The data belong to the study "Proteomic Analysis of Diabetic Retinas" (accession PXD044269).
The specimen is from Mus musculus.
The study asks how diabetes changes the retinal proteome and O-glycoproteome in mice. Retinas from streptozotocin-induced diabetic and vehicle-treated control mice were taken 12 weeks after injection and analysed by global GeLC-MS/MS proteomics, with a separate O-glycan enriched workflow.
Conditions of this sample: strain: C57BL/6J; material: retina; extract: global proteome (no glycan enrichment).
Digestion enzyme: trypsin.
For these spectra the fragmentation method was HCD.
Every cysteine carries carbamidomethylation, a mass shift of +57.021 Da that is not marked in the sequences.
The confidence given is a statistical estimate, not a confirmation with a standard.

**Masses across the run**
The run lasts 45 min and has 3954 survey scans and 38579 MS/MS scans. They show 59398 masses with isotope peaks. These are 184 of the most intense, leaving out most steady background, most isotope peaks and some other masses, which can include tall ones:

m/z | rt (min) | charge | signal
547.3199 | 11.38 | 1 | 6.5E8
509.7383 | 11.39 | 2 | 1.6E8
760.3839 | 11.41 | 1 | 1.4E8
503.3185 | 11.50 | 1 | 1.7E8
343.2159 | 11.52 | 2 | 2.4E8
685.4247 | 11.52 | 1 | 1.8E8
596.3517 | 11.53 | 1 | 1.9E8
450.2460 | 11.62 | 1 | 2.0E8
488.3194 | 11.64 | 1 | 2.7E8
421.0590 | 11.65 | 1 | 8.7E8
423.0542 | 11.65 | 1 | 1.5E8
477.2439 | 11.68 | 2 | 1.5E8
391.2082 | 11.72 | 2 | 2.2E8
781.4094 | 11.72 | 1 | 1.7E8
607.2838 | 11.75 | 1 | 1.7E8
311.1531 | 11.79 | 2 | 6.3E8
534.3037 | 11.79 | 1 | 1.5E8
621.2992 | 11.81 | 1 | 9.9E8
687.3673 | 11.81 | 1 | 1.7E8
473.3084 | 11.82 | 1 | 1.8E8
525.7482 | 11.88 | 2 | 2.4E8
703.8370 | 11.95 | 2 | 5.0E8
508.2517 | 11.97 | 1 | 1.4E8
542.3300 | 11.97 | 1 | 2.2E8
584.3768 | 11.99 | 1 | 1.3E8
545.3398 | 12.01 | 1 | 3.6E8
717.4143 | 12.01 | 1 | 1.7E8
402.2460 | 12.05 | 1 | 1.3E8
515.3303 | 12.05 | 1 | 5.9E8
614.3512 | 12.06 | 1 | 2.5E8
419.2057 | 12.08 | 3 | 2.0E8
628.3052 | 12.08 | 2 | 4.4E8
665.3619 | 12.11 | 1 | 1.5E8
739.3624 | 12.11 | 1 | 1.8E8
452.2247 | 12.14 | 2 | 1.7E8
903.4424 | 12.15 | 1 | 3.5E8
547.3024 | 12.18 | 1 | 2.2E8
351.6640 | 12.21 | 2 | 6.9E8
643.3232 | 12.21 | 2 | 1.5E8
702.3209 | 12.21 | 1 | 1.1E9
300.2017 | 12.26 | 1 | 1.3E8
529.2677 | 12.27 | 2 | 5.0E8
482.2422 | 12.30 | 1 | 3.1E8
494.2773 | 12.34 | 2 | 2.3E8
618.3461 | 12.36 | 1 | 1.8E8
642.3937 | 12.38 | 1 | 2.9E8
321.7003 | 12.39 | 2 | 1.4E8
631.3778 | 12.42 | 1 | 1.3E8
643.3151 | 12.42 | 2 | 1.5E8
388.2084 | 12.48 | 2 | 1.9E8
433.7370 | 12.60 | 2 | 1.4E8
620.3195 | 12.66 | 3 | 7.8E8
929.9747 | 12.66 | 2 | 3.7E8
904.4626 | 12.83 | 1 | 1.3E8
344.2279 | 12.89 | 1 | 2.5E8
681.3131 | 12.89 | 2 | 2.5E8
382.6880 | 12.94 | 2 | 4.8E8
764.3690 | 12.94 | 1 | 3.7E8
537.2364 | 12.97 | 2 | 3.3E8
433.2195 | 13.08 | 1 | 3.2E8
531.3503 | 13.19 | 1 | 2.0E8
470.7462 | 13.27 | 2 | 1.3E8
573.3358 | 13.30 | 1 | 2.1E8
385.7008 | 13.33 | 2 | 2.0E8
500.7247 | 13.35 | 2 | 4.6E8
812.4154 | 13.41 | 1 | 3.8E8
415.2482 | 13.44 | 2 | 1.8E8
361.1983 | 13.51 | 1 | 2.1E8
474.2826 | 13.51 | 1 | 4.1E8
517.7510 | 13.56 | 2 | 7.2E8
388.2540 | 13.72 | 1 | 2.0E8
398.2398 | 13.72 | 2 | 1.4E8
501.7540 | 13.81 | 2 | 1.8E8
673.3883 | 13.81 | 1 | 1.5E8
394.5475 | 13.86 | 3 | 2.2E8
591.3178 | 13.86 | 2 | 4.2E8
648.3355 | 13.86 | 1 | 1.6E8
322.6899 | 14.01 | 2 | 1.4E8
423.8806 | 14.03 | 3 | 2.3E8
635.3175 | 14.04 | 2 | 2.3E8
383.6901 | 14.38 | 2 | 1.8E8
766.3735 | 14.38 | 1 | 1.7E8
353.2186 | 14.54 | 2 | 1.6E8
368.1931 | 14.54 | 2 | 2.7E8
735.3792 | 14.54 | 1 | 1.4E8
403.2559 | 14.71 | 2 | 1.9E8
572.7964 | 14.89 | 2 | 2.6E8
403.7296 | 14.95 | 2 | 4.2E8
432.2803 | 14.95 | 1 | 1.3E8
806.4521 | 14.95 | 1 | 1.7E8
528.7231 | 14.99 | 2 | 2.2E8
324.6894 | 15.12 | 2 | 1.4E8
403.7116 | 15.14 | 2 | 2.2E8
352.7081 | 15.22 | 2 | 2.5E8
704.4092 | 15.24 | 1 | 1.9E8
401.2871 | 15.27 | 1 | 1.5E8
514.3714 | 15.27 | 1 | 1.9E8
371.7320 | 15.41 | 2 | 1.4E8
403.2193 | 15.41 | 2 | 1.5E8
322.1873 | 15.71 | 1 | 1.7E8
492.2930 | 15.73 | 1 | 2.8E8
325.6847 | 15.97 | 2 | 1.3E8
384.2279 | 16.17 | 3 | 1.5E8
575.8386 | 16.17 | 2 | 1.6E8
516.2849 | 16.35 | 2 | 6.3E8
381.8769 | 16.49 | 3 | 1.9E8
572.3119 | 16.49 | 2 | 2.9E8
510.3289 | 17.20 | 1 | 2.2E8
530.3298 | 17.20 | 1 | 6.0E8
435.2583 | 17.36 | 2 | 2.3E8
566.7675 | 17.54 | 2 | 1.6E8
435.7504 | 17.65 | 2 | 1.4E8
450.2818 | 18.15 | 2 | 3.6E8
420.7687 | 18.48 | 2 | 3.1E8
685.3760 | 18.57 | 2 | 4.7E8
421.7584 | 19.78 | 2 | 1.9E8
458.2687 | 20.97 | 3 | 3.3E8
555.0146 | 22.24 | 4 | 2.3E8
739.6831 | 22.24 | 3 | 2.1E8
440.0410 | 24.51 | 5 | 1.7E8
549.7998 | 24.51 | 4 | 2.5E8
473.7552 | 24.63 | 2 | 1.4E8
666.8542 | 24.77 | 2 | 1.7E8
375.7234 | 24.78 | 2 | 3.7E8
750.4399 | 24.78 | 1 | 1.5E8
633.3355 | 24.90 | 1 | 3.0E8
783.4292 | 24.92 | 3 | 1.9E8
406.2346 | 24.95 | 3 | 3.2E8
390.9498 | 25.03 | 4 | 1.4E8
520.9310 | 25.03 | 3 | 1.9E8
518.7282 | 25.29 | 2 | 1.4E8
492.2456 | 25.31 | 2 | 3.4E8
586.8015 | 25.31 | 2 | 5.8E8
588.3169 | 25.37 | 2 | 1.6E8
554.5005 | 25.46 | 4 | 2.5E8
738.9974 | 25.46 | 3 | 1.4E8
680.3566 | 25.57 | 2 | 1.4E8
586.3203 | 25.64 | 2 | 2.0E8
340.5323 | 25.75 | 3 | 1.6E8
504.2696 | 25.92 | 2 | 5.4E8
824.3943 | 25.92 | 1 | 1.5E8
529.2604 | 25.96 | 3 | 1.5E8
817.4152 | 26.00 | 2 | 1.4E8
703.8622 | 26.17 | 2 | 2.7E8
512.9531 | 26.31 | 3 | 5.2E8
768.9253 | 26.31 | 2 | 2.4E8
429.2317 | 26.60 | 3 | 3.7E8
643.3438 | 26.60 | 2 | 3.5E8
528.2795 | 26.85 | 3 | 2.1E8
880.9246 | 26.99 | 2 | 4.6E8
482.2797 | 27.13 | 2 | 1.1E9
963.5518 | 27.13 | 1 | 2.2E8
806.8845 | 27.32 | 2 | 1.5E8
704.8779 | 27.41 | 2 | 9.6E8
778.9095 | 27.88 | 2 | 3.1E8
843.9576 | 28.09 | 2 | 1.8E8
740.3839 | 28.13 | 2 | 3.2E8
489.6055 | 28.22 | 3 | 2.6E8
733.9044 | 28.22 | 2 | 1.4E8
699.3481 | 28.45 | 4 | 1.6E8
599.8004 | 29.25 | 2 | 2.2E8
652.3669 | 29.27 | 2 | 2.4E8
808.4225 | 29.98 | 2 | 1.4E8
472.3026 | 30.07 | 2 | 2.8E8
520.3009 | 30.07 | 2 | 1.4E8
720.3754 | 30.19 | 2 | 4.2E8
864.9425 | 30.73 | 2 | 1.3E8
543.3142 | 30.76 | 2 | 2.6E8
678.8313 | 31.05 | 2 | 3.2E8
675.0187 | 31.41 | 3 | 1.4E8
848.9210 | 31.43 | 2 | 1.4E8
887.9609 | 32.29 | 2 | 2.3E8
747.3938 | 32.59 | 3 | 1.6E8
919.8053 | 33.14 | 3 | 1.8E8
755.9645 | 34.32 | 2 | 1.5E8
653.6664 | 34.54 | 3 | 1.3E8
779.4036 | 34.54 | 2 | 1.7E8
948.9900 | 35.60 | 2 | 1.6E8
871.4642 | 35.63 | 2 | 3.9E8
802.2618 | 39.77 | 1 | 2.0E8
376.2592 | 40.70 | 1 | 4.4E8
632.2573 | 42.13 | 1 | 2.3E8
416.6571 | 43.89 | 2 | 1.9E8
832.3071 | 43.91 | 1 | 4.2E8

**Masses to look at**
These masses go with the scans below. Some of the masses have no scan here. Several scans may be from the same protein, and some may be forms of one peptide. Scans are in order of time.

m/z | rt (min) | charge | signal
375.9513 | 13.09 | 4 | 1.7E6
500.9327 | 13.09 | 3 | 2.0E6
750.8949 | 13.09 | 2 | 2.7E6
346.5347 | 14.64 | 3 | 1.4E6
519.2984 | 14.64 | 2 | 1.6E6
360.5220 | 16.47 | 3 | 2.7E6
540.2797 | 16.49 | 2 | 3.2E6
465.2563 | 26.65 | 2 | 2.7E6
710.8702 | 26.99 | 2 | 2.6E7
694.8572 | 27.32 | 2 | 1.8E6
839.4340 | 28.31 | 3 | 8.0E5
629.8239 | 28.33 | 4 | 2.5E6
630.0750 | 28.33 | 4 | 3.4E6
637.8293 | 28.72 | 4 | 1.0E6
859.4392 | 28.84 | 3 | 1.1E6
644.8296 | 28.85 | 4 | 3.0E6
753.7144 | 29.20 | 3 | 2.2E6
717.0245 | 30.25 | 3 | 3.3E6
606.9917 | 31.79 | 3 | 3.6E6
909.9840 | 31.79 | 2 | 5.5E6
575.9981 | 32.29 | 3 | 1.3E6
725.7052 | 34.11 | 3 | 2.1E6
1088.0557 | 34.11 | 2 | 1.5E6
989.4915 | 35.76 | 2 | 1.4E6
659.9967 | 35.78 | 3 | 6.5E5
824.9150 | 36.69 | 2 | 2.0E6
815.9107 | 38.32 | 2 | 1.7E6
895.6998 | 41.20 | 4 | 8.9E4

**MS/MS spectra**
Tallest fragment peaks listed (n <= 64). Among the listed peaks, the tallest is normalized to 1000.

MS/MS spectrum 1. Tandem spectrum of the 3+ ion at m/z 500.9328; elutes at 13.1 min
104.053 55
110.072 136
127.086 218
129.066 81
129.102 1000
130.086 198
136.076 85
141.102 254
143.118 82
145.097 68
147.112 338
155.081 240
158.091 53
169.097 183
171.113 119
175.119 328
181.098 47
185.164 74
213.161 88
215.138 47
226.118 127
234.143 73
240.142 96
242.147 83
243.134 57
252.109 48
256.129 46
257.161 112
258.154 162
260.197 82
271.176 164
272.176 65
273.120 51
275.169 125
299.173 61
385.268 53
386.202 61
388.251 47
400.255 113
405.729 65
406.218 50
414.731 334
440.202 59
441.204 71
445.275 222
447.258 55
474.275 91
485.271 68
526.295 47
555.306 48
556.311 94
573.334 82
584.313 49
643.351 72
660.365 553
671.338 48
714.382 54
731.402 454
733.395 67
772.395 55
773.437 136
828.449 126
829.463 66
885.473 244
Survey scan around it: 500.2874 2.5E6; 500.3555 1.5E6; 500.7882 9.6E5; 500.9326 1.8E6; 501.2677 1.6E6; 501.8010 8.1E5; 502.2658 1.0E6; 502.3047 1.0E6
Top hit: VKEQLMTSHNVSK [0.90]
Peak identities:
104.053: immonium M
110.072: immonium H
129.102: y1-H2O
130.086: y1-NH3
147.112: y1
234.143: y2
447.258: y4
485.271: b4
584.313: y5
671.338: y6
772.395: y7

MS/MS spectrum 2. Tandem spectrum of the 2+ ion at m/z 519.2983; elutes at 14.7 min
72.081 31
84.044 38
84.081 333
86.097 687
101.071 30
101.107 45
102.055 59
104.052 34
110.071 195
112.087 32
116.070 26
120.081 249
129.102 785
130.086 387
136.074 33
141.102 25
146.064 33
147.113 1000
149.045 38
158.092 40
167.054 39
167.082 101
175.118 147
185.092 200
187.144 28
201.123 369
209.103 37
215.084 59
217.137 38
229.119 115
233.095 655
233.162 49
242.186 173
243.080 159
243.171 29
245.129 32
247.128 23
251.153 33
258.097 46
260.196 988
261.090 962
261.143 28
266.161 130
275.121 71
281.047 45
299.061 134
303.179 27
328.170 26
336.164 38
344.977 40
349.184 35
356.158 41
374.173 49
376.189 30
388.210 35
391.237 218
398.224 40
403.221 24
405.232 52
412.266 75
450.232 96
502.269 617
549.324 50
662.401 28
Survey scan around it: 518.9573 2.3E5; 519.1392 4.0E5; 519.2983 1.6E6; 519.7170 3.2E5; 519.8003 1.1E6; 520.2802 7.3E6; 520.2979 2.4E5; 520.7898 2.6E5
Top hit: DLFLHHKK [0.95]
Peak identities:
84.081: immonium K-NH3
86.097: immonium L/I
101.107: immonium K
110.071: immonium H
120.081: immonium F
129.102: y1-H2O
130.086: y1-NH3
147.113: y1
201.123: a2
229.119: b2
376.189: b3
388.210: internal-LHH
403.221: internal-HHK
412.266: y3
549.324: y4
662.401: y5

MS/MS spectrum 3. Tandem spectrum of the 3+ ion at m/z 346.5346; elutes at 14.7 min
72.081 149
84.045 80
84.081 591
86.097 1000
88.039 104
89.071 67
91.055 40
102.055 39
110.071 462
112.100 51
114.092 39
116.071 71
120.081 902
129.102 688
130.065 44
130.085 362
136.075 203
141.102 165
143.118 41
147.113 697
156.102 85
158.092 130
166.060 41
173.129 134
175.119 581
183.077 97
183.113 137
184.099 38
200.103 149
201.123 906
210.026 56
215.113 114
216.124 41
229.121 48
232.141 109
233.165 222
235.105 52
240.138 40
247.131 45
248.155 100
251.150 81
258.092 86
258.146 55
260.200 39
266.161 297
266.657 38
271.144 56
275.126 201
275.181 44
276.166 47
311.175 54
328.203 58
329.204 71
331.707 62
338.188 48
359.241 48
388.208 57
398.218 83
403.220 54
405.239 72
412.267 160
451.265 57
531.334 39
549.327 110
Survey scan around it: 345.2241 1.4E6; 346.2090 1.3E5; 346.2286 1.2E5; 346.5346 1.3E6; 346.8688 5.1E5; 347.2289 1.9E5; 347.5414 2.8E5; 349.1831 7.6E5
The same neutral mass as scan 2, at another charge and at about the same time. The peaks in common include that scan's b2, y1, y3 and y4.
Top hit: DLFLHHKK [0.95]
Peak identities:
84.081: immonium K-NH3
86.097: immonium L/I
88.039: a1
110.071: immonium H
120.081: immonium F
129.102: y1-H2O
130.085: y1-NH3
147.113: y1
201.123: a2
229.121: b2
247.131: internal-HH-CO
251.150: internal-LH
266.161: internal-HK
266.657: y4-NH3^2
275.126: internal-HH
331.707: y5^2
388.208: internal-LHH
398.218: internal-FLH
403.220: internal-HHK
405.239: y6^2
412.267: y3
549.327: y4

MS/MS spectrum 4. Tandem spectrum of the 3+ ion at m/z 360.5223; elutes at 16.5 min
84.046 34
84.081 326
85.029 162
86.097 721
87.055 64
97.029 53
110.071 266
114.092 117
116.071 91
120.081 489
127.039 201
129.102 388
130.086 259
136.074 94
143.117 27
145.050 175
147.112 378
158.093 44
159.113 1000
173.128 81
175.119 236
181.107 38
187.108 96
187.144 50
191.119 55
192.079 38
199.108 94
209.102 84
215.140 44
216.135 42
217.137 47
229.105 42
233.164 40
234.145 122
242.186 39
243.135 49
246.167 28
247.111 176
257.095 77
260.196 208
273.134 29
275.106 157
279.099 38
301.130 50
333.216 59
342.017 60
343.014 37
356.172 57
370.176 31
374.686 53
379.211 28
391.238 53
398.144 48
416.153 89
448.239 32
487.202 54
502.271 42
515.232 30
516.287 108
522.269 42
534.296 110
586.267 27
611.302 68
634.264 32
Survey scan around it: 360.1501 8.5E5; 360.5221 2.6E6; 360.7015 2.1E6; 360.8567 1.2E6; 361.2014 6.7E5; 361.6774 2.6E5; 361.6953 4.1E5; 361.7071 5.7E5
Top hit: IFAHYDVSK [0.99]
Peak identities:
84.081: immonium K-NH3
86.097: immonium L/I
110.071: immonium H
120.081: immonium F
129.102: y1-H2O
130.086: y1-NH3
136.074: immonium Y
147.112: y1
216.135: y2-H2O
233.164: a2
234.145: y2
333.216: y3
356.172: internal-FAH
374.686: y6^2
416.153: internal-HYD
448.239: y4
611.302: y5

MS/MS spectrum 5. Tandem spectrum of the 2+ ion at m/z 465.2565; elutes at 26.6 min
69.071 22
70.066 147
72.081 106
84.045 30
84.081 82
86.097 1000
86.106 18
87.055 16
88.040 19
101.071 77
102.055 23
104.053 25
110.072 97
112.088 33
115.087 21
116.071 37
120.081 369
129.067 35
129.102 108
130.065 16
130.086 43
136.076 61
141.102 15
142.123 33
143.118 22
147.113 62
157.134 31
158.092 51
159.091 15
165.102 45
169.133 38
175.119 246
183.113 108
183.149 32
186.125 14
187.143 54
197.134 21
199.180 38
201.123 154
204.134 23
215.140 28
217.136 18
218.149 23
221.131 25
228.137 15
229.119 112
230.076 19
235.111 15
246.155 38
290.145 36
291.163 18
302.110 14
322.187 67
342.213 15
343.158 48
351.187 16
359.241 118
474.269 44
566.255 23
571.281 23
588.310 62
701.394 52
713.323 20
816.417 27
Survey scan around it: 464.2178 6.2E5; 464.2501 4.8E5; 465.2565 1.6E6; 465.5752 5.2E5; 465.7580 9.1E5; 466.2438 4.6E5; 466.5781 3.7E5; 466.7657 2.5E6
Top hit: LDLNDLAR [0.99]
Peak identities:
86.097: immonium L/I
87.055: immonium N
88.040: immonium D
112.088: immonium R-NH3
158.092: y1-NH3
175.119: y1
201.123: a2
228.137: internal-LN
229.119: b2
230.076: internal-ND
246.155: y2
342.213: y3-NH3
359.241: y3
474.269: y4
571.281: b5
588.310: y5
701.394: y6
816.417: y7

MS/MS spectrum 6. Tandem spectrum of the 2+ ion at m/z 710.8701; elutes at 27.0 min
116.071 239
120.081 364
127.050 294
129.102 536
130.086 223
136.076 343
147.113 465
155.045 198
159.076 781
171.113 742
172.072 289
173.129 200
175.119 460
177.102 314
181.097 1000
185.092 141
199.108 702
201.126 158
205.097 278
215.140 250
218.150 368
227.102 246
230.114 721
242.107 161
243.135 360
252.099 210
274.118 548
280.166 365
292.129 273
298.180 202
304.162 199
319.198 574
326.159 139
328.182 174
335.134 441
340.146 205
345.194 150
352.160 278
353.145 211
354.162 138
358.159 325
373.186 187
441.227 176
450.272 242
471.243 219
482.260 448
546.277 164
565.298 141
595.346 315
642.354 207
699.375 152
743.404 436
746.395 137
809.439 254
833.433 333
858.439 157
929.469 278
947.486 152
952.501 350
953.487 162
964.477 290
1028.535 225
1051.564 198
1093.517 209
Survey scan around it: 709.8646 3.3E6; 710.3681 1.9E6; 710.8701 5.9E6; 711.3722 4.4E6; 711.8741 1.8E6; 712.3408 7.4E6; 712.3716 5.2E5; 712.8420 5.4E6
Top hit: GNPTVE(me)VDLYTAK [0.90]
Peak identities:
129.102: y1-H2O
130.086: y1-NH3
136.076: immonium Y
147.113: y1
155.045: b2-NH3
172.072: b2
201.126: y2-NH3
218.150: y2
252.099: b3-NH3
319.198: y3
352.160: b4-H2O
353.145: b4-NH3
358.159: internal-E(me)VD
471.243: internal-E(me)VDL
482.260: y4
595.346: y5
809.439: y7
952.501: y8
1051.564: y9

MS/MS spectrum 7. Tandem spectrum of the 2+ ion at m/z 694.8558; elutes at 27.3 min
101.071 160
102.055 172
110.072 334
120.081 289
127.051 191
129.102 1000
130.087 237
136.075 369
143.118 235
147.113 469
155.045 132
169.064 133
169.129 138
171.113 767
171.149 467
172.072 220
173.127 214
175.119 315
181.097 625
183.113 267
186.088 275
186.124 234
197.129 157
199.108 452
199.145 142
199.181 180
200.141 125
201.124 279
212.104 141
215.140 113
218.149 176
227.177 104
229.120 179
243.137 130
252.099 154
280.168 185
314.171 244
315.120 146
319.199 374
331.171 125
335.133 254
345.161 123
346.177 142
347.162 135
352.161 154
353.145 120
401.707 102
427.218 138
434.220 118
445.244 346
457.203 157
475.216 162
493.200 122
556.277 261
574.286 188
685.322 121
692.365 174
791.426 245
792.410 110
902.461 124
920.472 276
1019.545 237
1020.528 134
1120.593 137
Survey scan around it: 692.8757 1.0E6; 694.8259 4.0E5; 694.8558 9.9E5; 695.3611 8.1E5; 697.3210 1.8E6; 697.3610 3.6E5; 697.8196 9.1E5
Relative to scan 6, the neutral mass is about 32.03 Da lighter. Recurring here: that scan's b2, y1, y2 and y3. Moved by the same mass: that scan's y8 to 920.472, y9 to 1019.545.
Top hit: GNPTVEVD(-h2o)LYTAK [0.85]
Peak identities:
102.055: immonium E
129.102: y1-H2O
130.087: y1-NH3
136.075: immonium Y
147.113: y1
155.045: b2-NH3
172.072: b2
200.141: y2-H2O
201.124: y2-NH3
218.149: y2
252.099: b3-NH3
319.199: y3
352.161: b4-H2O
353.145: b4-NH3
427.218: internal-PTVE
475.216: internal-D(-h2o)LYT
692.365: y6
791.426: y7
902.461: y8-H2O
920.472: y8
1019.545: y9
1120.593: y10

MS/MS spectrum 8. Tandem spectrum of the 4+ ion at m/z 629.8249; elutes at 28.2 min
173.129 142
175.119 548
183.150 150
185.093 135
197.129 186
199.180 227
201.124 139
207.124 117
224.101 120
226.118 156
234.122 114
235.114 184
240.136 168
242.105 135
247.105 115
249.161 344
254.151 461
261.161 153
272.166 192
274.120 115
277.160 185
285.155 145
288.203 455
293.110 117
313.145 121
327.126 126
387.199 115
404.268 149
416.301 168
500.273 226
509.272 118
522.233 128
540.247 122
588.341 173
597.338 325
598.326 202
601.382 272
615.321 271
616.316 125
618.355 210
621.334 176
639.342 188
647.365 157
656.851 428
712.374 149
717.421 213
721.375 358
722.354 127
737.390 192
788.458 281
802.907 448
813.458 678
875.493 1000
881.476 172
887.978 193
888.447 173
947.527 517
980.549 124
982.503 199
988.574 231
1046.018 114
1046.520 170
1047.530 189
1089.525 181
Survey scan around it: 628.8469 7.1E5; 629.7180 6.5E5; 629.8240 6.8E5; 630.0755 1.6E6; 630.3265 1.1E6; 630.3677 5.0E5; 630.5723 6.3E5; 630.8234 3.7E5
Top hit: AAVPSGASTGIYEALELRDND(-h2o)KTR [0.25] or AAVPSGASTGIYEALELRDNDKT(-h2o)R [0.05]
The peaks do not settle the modification site.
Peak identities under the best match:
175.119: y1
404.268: y3
500.273: y8^2
615.321: y5
621.334: y10^2
656.851: y11^2
712.374: y12-H2O^2
721.375: y12^2
802.907: y13^2
982.503: y8-NH3
1046.018: y19^2
1046.520: y19^2 iso1

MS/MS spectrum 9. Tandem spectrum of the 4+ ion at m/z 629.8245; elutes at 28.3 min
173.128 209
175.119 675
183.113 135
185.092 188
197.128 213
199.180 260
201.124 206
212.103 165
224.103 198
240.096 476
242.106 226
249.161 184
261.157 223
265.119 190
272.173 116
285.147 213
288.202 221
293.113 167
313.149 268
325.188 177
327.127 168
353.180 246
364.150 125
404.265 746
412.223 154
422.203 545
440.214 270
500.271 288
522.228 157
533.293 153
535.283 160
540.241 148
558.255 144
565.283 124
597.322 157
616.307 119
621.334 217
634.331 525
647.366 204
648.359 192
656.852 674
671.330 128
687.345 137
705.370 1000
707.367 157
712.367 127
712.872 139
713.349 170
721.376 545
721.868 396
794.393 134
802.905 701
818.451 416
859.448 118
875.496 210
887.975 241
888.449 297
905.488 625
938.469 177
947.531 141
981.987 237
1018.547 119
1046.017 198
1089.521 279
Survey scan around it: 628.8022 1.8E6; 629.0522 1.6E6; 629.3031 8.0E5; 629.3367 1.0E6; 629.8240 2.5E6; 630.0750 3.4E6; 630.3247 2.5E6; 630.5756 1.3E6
Top hit: AAVPSGASTGIYEALELRD(-h2o)NDKTR [0.70] or AAVPSGASTGIYEALELRDND(-h2o)KTR [0.10]
The peaks do not settle the modification site.
Peak identities under the best match:
175.119: y1
313.149: internal-PSGA
364.150: internal-YEA
404.265: y3
500.271: y8^2
616.307: y5-NH3
621.334: y10^2
656.852: y11^2
712.367: y12-H2O^2
712.872: y12-H2O^2 iso1
721.376: y12^2
794.393: y13-NH3^2
802.905: y13^2
859.448: y14^2
938.469: y16^2
981.987: y17^2
1046.017: y19^2

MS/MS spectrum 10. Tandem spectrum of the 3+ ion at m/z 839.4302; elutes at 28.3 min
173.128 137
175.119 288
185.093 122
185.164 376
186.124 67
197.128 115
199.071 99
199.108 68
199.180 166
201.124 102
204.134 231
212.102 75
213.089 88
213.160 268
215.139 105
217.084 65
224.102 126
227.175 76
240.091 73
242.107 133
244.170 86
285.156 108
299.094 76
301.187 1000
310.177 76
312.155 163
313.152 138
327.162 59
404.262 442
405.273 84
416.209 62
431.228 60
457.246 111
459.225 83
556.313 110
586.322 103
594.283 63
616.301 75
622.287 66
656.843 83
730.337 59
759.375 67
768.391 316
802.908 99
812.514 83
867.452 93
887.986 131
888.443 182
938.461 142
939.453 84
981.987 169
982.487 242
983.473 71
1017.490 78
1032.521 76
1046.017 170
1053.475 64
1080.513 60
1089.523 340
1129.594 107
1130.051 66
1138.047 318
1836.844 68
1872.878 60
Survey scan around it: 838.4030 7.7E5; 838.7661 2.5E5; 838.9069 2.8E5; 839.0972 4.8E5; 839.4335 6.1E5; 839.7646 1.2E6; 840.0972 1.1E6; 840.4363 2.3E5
Top hit: AAVPSGASTGIYEALELRD(-h2o)NDKTR [0.25] or AAVPSGASTGIYEALELRDND(-h2o)KTR [0.10]
The peaks do not settle the modification site.
Peak identities under the best match:
175.119: y1
404.262: y3
616.301: y5-NH3
656.843: y11^2
730.337: y6
802.908: y13^2
938.461: y16^2
981.987: y17^2
982.487: y8-NH3
1017.490: y18^2
1046.017: y19^2
1080.513: y20-H2O^2
1089.523: y20^2
1138.047: y21^2

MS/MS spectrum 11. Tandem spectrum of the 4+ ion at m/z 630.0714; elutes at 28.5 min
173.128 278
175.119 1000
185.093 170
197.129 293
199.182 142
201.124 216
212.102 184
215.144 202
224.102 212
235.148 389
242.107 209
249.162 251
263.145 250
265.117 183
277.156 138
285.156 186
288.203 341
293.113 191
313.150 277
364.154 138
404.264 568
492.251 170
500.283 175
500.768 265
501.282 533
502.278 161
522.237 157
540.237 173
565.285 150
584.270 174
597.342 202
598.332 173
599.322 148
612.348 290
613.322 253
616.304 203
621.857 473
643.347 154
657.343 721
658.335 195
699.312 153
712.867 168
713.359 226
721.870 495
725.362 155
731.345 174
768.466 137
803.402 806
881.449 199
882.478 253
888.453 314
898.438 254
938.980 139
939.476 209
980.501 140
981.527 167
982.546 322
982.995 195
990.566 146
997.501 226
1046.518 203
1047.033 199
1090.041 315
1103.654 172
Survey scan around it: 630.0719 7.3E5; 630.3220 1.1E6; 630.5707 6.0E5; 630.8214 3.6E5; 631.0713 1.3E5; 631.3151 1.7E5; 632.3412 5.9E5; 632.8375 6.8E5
Top hit: AAVPSGASTGIYEALELRDN(-nh3)DKTR [0.70]
Peak identities:
175.119: y1
185.093: internal-PS
197.129: internal-VP
249.162: internal-IY-CO
277.156: internal-IY
293.113: internal-YE
313.150: internal-PSGA
364.154: internal-YEA
404.264: y3
492.251: y8-NH3^2
500.768: y8^2
501.282: y4-H2O
565.285: y9^2
613.322: y10-NH3^2
616.304: y5
657.343: y11^2
712.867: y12-H2O^2
713.359: y12-NH3^2
721.870: y12^2
731.345: y6
803.402: y13^2
888.453: y15^2
938.980: y16^2
939.476: y16^2 iso1
1046.518: y19^2
1090.041: y20^2

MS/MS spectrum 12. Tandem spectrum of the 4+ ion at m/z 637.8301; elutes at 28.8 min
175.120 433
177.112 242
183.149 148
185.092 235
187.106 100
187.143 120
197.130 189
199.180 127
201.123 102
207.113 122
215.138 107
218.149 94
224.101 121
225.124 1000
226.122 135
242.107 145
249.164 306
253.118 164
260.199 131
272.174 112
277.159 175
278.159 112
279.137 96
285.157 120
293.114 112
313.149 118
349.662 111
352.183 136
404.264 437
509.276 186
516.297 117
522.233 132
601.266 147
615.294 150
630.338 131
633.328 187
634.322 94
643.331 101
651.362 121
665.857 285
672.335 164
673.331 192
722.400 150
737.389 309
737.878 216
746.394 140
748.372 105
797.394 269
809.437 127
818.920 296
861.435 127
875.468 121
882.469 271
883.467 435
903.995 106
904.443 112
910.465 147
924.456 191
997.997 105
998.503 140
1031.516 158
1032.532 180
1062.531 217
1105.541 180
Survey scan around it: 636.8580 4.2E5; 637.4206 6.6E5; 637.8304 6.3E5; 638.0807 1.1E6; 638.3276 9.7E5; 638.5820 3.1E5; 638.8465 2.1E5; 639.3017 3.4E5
Top hit: AAVPSGASTGIYE(me)ALELRDNDKTR [0.90]
Peak identities:
175.120: y1
313.149: internal-PSGA
404.264: y3
509.276: y8^2
630.338: y10^2
633.328: y5
665.857: y11^2
737.389: y12^2
748.372: y6
818.920: y13^2
875.468: y14^2
904.443: y7
997.997: y17^2
998.503: y17^2 iso1
1105.541: y20^2

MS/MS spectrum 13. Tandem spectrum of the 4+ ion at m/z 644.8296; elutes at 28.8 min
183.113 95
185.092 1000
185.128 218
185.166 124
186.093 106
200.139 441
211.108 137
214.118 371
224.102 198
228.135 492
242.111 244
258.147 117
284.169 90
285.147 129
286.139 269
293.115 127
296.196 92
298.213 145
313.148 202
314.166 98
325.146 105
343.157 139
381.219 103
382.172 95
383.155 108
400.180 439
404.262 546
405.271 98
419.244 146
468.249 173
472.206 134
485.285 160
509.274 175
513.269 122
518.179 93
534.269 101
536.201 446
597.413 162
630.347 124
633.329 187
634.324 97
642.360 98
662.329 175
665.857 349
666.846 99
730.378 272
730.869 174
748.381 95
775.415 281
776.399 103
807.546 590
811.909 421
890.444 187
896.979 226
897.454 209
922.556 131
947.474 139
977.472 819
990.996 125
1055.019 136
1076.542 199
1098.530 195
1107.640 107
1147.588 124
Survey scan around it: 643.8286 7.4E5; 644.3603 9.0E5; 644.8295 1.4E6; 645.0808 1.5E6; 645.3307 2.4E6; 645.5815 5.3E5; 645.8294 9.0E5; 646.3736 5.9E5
Relative to scan 12, the neutral mass is about 28.00 Da heavier. Shared peaks include scan 12's y3, y5, y8^2, y10^2 and y11^2.
Top hit: (ac)-AAVPSGASTGIYEALELRDNDKTR [0.85]
Peak identities:
185.092: b2
186.093: b2 iso1
381.219: b4
400.180: internal-PSGAS
404.262: y3
468.249: b5
509.274: y8^2
630.347: y10^2
633.329: y5
665.857: y11^2
730.378: y12^2
811.909: y13^2
896.979: y15^2
947.474: y16^2
990.996: y17^2
1055.019: y19^2
1098.530: y20^2

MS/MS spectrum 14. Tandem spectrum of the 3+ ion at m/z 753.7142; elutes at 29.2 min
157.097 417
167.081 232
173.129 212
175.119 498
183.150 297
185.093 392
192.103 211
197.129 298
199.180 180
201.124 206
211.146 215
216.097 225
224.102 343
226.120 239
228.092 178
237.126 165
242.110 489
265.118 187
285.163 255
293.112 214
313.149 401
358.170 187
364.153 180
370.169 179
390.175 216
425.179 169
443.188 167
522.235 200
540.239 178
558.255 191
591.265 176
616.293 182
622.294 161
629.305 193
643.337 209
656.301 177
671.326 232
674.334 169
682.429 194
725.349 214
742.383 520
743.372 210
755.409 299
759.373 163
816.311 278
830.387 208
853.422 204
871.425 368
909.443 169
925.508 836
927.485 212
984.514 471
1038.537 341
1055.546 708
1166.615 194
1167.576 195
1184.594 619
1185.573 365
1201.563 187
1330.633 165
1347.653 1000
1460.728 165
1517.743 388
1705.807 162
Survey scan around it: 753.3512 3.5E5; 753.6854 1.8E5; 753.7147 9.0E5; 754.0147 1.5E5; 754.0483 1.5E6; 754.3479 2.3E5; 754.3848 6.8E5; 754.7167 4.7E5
Top hit: AAVPSGASTGIYEALELRDND(-h2o)K [0.80] or AAVPSGASTGIYEALELRD(-h2o)NDK [0.05]
The peaks do not settle the modification site.
Peak identities under the best match:
216.097: internal-SGA
226.120: y2-H2O
313.149: internal-PSGA
358.170: y3
364.153: internal-YEA
629.305: y5
674.334: y11^2
725.349: y6-NH3
742.383: b9
759.373: y13^2
853.422: y15^2
871.425: y7
984.514: y8
1038.537: y9-NH3
1055.546: y9
1167.576: y10-NH3
1184.594: y10
1330.633: y11-NH3
1347.653: y11
1460.728: y12
1517.743: b16
1705.807: y15

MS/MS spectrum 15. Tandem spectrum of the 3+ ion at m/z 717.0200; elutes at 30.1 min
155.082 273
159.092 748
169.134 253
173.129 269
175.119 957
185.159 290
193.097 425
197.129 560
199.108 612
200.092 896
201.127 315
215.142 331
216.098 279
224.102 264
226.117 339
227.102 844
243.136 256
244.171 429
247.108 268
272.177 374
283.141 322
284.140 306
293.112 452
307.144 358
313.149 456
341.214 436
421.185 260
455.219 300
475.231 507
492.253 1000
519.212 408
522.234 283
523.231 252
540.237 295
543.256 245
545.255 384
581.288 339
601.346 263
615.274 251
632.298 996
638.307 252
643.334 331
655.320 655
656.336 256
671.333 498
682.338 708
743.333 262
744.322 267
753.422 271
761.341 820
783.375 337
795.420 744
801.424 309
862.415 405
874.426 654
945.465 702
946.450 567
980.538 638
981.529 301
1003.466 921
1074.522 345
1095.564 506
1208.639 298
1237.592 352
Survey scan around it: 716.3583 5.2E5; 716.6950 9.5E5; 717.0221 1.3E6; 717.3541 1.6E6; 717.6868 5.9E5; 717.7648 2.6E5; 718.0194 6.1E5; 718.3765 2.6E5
Top hit: AAVPSGASTGIYEALELRDND [0.90]
Peak identities:
519.212: y4
615.274: y5-NH3
632.298: y5
743.333: y6-H2O
744.322: y6-NH3
761.341: y6
862.415: y16^2
874.426: y7
945.465: y8
1074.522: y9
1237.592: y10

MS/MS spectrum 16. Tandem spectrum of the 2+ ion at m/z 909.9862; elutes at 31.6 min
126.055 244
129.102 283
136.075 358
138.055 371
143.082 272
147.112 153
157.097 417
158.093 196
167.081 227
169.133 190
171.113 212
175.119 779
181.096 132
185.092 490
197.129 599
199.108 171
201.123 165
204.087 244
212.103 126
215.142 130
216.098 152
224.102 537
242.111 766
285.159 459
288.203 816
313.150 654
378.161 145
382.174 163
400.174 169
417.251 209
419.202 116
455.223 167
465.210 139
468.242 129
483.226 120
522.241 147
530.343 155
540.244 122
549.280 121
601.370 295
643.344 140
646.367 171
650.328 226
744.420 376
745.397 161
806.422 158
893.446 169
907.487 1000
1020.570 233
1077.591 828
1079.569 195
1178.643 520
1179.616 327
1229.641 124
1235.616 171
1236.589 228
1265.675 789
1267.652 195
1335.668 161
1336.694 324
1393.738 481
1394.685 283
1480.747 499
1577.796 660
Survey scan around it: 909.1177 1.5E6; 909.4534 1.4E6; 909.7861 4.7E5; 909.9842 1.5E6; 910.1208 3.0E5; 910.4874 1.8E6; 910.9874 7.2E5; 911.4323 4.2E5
Top hit: AAVPSGASTGIYE(me)ALELR [0.90]
Peak identities:
136.075: immonium Y
143.082: b2
157.097: internal-PS-CO
158.093: y1-NH3
167.081: internal-PS-H2O
169.133: internal-VP-CO
171.113: internal-AV
175.119: y1
185.092: internal-PS
197.129: internal-VP
216.098: internal-SGA
224.102: internal-PSG-H2O
242.111: internal-PSG
288.203: y2
313.150: internal-PSGA
417.251: y3
601.370: y5
744.420: y6
907.487: y7
1020.570: y8
1077.591: y9
1178.643: y10
1265.675: y11
1336.694: y12
1393.738: y13
1480.747: y14
1577.796: y15

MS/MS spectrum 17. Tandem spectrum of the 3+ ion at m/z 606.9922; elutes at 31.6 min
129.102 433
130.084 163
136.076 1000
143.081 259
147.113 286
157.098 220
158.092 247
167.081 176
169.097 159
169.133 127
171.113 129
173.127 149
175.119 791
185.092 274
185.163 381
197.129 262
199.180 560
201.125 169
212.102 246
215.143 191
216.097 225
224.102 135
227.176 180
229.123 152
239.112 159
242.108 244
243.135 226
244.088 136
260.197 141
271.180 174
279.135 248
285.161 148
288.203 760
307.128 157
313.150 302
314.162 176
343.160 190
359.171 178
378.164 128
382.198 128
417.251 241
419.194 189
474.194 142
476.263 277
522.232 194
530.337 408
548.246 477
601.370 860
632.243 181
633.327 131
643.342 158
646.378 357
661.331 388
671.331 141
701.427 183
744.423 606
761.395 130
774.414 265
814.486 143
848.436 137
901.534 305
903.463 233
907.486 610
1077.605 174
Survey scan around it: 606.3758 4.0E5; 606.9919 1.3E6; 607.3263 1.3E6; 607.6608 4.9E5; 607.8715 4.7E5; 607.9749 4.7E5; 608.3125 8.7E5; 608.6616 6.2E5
Same neutral mass as scan 16, at another charge and at about the same time. The peaks in common include scan 16's b2, y1, y2, y3, y5, y6, y7 and y9.
Top hit: AAVPSGASTGIYE(me)ALELR [0.90]
Peak identities:
136.076: immonium Y
143.081: b2
158.092: y1-NH3
175.119: y1
216.097: internal-SGA
271.180: y2-NH3
288.203: y2
313.150: internal-PSGA
378.164: internal-YE(me)A
417.251: y3
530.337: y4
601.370: y5
744.423: y6
907.486: y7
1077.605: y9

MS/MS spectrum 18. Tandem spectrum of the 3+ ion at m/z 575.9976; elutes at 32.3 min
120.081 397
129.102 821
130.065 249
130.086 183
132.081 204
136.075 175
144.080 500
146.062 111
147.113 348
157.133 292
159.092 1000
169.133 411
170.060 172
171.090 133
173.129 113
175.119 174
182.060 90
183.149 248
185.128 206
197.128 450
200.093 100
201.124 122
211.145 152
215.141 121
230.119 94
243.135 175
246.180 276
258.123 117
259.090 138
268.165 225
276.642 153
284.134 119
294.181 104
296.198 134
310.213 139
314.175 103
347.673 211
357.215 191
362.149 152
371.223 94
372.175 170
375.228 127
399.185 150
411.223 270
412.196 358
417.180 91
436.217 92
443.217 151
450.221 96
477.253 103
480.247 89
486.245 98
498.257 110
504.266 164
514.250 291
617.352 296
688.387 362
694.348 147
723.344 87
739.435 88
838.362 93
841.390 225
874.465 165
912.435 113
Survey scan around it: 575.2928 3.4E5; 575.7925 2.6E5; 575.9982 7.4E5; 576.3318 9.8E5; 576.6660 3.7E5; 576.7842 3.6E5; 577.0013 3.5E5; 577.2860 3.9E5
Top hit: IKPVVDSLWALEEVK [0.99]
Peak identities:
129.102: y1-H2O
130.086: y1-NH3
147.113: y1
159.092: immonium W
211.145: b4-NH3^2
246.180: y2
296.198: internal-PVV
357.215: y3-H2O
372.175: internal-LEE
375.228: y3
411.223: internal-PVVD
443.217: internal-ALEE
498.257: internal-PVVDS
504.266: y4
617.352: y5
688.387: y6
739.435: b7
874.465: y7

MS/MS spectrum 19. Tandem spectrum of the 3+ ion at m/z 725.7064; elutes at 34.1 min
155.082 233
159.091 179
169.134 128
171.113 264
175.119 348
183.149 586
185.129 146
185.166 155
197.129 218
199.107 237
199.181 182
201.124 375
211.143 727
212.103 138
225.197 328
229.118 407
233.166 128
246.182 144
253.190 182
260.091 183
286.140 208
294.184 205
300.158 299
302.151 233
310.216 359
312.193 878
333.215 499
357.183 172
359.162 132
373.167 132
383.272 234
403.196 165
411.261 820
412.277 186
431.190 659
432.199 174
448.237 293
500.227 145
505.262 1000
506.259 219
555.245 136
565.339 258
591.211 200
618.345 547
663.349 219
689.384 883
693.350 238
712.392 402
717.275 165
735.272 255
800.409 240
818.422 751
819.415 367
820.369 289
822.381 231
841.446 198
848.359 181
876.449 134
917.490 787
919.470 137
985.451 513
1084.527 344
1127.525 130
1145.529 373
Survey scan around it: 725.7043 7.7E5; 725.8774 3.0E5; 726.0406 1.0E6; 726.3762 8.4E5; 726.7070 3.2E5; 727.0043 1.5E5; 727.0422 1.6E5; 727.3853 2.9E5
Top hit: TPLVPGFECSGIVEALGDSVK [0.99]
Peak identities:
155.082: internal-PG
169.134: internal-VP-CO
171.113: a2
183.149: internal-PL-CO
185.129: internal-AL
197.129: internal-VP
199.107: b2
201.124: internal-VE-CO
211.143: internal-PL
229.118: internal-VE
246.182: y2
286.140: internal-LGD
294.184: b3-H2O
300.158: internal-VEA
302.151: internal-PGF
312.193: b3
333.215: y3
411.261: b4
431.190: internal-PGFE
448.237: y4
505.262: y5
565.339: b6
618.345: y6
689.384: y7
712.392: b7
800.409: y8-H2O
818.422: y8
841.446: b8
917.490: y9
1127.525: b11-H2O
1145.529: b11

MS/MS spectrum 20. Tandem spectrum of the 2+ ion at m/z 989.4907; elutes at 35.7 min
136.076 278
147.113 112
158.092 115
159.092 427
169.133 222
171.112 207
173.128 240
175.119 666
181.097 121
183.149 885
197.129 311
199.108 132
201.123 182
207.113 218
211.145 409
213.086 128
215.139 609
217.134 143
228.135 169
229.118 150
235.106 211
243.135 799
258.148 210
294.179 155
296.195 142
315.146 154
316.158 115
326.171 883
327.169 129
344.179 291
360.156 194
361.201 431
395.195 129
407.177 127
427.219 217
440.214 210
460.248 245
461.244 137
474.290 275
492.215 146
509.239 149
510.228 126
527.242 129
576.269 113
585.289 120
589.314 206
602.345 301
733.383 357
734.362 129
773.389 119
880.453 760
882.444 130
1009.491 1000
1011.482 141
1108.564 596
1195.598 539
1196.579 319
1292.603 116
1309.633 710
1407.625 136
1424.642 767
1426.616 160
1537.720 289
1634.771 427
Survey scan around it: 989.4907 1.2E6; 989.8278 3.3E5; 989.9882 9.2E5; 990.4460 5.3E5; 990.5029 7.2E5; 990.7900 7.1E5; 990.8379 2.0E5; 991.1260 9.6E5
Top hit: LETPLDNSVEFMQIWR [0.99]
Peak identities:
158.092: y1-NH3
159.092: immonium W
171.112: internal-TP-CO
175.119: y1
181.097: internal-TP-H2O
183.149: internal-PL-CO
199.108: internal-TP
201.123: internal-LD-CO
211.145: internal-PL
215.139: a2
229.118: internal-LD
243.135: b2
326.171: b3-H2O
344.179: b3
361.201: y2
407.177: internal-FMQ
427.219: internal-TPLD
440.214: internal-PLDN
474.290: y3
602.345: y4
733.383: y5
880.453: y6
1009.491: y7
1108.564: y8
1195.598: y9
1292.603: y10-NH3
1309.633: y10
1407.625: y11-NH3
1424.642: y11
1537.720: y12
1634.771: y13

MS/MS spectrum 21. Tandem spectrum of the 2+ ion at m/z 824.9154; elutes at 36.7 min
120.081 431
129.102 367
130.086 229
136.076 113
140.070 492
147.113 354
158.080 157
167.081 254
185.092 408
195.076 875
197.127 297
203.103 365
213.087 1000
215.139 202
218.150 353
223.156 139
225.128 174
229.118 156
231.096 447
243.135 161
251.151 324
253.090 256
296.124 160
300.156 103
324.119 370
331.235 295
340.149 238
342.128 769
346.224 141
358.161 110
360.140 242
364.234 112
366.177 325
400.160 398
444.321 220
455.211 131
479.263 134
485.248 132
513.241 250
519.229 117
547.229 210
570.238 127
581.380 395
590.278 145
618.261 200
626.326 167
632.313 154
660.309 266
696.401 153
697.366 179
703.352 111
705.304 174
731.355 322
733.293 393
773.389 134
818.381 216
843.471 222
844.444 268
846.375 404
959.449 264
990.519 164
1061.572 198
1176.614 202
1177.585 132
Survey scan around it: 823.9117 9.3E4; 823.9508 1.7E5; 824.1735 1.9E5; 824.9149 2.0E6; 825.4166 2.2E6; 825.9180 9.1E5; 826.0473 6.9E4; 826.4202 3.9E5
Top hit: ETELDAFFDHLLAK [0.99]
Peak identities:
120.081: immonium F
129.102: y1-H2O
130.086: y1-NH3
147.113: y1
203.103: a2
213.087: b2-H2O
218.150: y2
231.096: b2
300.156: internal-LDA
331.235: y3
340.149: internal-ELD-H2O
342.128: b3-H2O
358.161: internal-ELD
360.140: b3
364.234: internal-HLL
366.177: internal-DHL
400.160: internal-FDH
444.321: y4
455.211: b4-H2O
479.263: internal-DHLL
547.229: internal-FFDH
570.238: b5-H2O
581.380: y5
696.401: y6
843.471: y7
1061.572: y9
1176.614: y10

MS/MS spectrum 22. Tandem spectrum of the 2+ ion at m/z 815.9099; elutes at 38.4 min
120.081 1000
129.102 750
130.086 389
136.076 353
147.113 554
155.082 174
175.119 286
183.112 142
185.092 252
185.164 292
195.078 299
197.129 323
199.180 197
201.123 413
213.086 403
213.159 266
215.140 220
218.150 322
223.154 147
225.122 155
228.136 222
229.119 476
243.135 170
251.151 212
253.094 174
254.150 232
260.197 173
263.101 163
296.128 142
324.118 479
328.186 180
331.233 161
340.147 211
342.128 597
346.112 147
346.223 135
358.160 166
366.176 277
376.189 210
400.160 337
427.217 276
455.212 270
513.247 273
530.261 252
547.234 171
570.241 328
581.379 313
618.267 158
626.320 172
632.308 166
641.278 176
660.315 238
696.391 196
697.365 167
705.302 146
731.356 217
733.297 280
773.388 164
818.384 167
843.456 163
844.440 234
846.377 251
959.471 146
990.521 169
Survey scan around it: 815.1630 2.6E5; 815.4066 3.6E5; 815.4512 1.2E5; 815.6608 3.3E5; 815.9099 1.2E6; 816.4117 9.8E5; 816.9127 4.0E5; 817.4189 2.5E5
Compared with scan 21, this peptide measures about 18.01 Da lighter. The peaks in common include scan 21's y1, y2, y3, y5, y6 and y7. Shifted by that mass: scan 21's b2 to 213.086, b3 to 342.128.
Top hit: (pyro)-ETELDAFFDHLLAK [0.75]
Peak identities:
120.081: immonium F
129.102: y1-H2O
130.086: y1-NH3
147.113: y1
185.092: a2
195.078: b2-H2O
201.123: y2-NH3
213.086: b2
218.150: y2
324.118: b3-H2O
331.233: y3
340.147: internal-ELD-H2O
342.128: b3
358.160: internal-ELD
366.176: internal-DHL
400.160: internal-FDH
427.217: a4
455.212: b4
513.247: internal-FDHL
570.241: b5
581.379: y5
641.278: b6
696.391: y6
843.456: y7

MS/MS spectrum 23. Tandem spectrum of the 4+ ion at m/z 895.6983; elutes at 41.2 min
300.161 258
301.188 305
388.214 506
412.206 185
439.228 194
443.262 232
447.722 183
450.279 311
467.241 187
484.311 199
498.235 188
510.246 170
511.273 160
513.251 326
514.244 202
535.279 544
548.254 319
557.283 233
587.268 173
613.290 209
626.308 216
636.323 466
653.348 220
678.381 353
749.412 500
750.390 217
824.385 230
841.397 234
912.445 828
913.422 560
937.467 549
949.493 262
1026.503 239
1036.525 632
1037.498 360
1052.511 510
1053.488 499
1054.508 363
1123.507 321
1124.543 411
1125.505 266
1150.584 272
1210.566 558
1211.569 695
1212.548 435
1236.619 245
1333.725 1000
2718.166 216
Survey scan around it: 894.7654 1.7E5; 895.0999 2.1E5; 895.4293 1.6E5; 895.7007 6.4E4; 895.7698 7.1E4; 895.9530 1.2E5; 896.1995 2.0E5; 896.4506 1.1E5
Top hit: TGALEGPEVDGFVKDMMELVQPSISGVDLDKFR [0.60]
Peak identities:
388.214: y6-H2O^2
450.279: y3
510.246: y9-NH3^2
626.308: b7
678.381: y5
949.493: y8
1036.525: y9
1236.619: y11
1333.725: y12

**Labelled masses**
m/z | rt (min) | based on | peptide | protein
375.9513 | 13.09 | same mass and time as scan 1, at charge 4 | VKEQLMTSHNVSK | Scgn
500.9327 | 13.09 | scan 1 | VKEQLMTSHNVSK | Scgn
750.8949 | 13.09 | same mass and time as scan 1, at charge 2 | VKEQLMTSHNVSK | Scgn
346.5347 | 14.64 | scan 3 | DLFLHHKK | Scgn
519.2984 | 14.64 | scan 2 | DLFLHHKK | Scgn
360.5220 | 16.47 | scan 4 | IFAHYDVSK | Scgn
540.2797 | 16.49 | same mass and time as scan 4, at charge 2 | IFAHYDVSK | Scgn
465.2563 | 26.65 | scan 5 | LDLNDLAR | Scgn
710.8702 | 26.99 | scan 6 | GNPTVE(me)VDLYTAK | Eno1 (or a close relative)
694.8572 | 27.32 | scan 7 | GNPTVEVD(-h2o)LYTAK | Eno1 (or a close relative)
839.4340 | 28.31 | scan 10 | AAVPSGASTGIYEALELRD(-h2o)NDKTR (only a guess) | Eno1, if the peptide is right
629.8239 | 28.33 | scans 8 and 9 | AAVPSGASTGIYEALELRD(-h2o)NDKTR (uncertain) | Eno1, if the peptide is right
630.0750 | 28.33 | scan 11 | AAVPSGASTGIYEALELRDN(-nh3)DKTR (uncertain) | Eno1, if the peptide is right
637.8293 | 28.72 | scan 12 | AAVPSGASTGIYE(me)ALELRDNDKTR | Eno1
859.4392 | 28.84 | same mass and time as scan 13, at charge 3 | (ac)-AAVPSGASTGIYEALELRDNDKTR | Eno1
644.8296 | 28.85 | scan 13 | (ac)-AAVPSGASTGIYEALELRDNDKTR | Eno1
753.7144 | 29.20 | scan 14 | AAVPSGASTGIYEALELRDND(-h2o)K (site uncertain) | Eno1
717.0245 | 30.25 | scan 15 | AAVPSGASTGIYEALELRDND | Eno1
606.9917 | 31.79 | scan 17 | AAVPSGASTGIYE(me)ALELR | Eno1 (or a close relative)
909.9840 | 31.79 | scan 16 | AAVPSGASTGIYE(me)ALELR | Eno1 (or a close relative)
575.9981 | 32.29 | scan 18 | IKPVVDSLWALEEVK | Vat1l
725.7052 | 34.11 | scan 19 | TPLVPGFECSGIVEALGDSVK | Vat1l
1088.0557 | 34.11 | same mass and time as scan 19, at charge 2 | TPLVPGFECSGIVEALGDSVK | Vat1l
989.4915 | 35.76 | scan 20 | LETPLDNSVEFMQIWR | Scgn
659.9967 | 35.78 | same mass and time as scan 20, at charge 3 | LETPLDNSVEFMQIWR | Scgn
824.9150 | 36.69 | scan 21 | ETELDAFFDHLLAK | Scgn
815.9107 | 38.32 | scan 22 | (pyro)-ETELDAFFDHLLAK (uncertain) | Scgn, if the peptide is right
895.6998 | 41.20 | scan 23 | TGALEGPEVDGFVKDMMELVQPSISGVDLDKFR (uncertain) | Scgn, if the peptide is right

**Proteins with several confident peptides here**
- Scans 1, 2, 3, 4, 5, 20 and 21: 6 peptides of Secretagogin (Scgn, Q91WD9). These scans cover residues 34-47, 62-74, 100-115, 136-143, 169-176 and 205-213 of its 276 residues. Scans 22 and 23 may belong here too.
- Scans 6, 7, 12, 13, 14, 15, 16 and 17: 5 peptides of Alpha-enolase (Eno1, P17182). These scans cover residues 16-28 and 33-56 of its 434 residues. 2 of the peptides could also come from a close relative. Scans 8, 9, 10 and 11 may belong here too.
- Scans 18 and 19: 2 peptides of Synaptic vesicle membrane protein VAT-1 homolog-like (Vat1l, Q80TB8). These scans cover residues 96-116 and 345-359 of its 417 residues.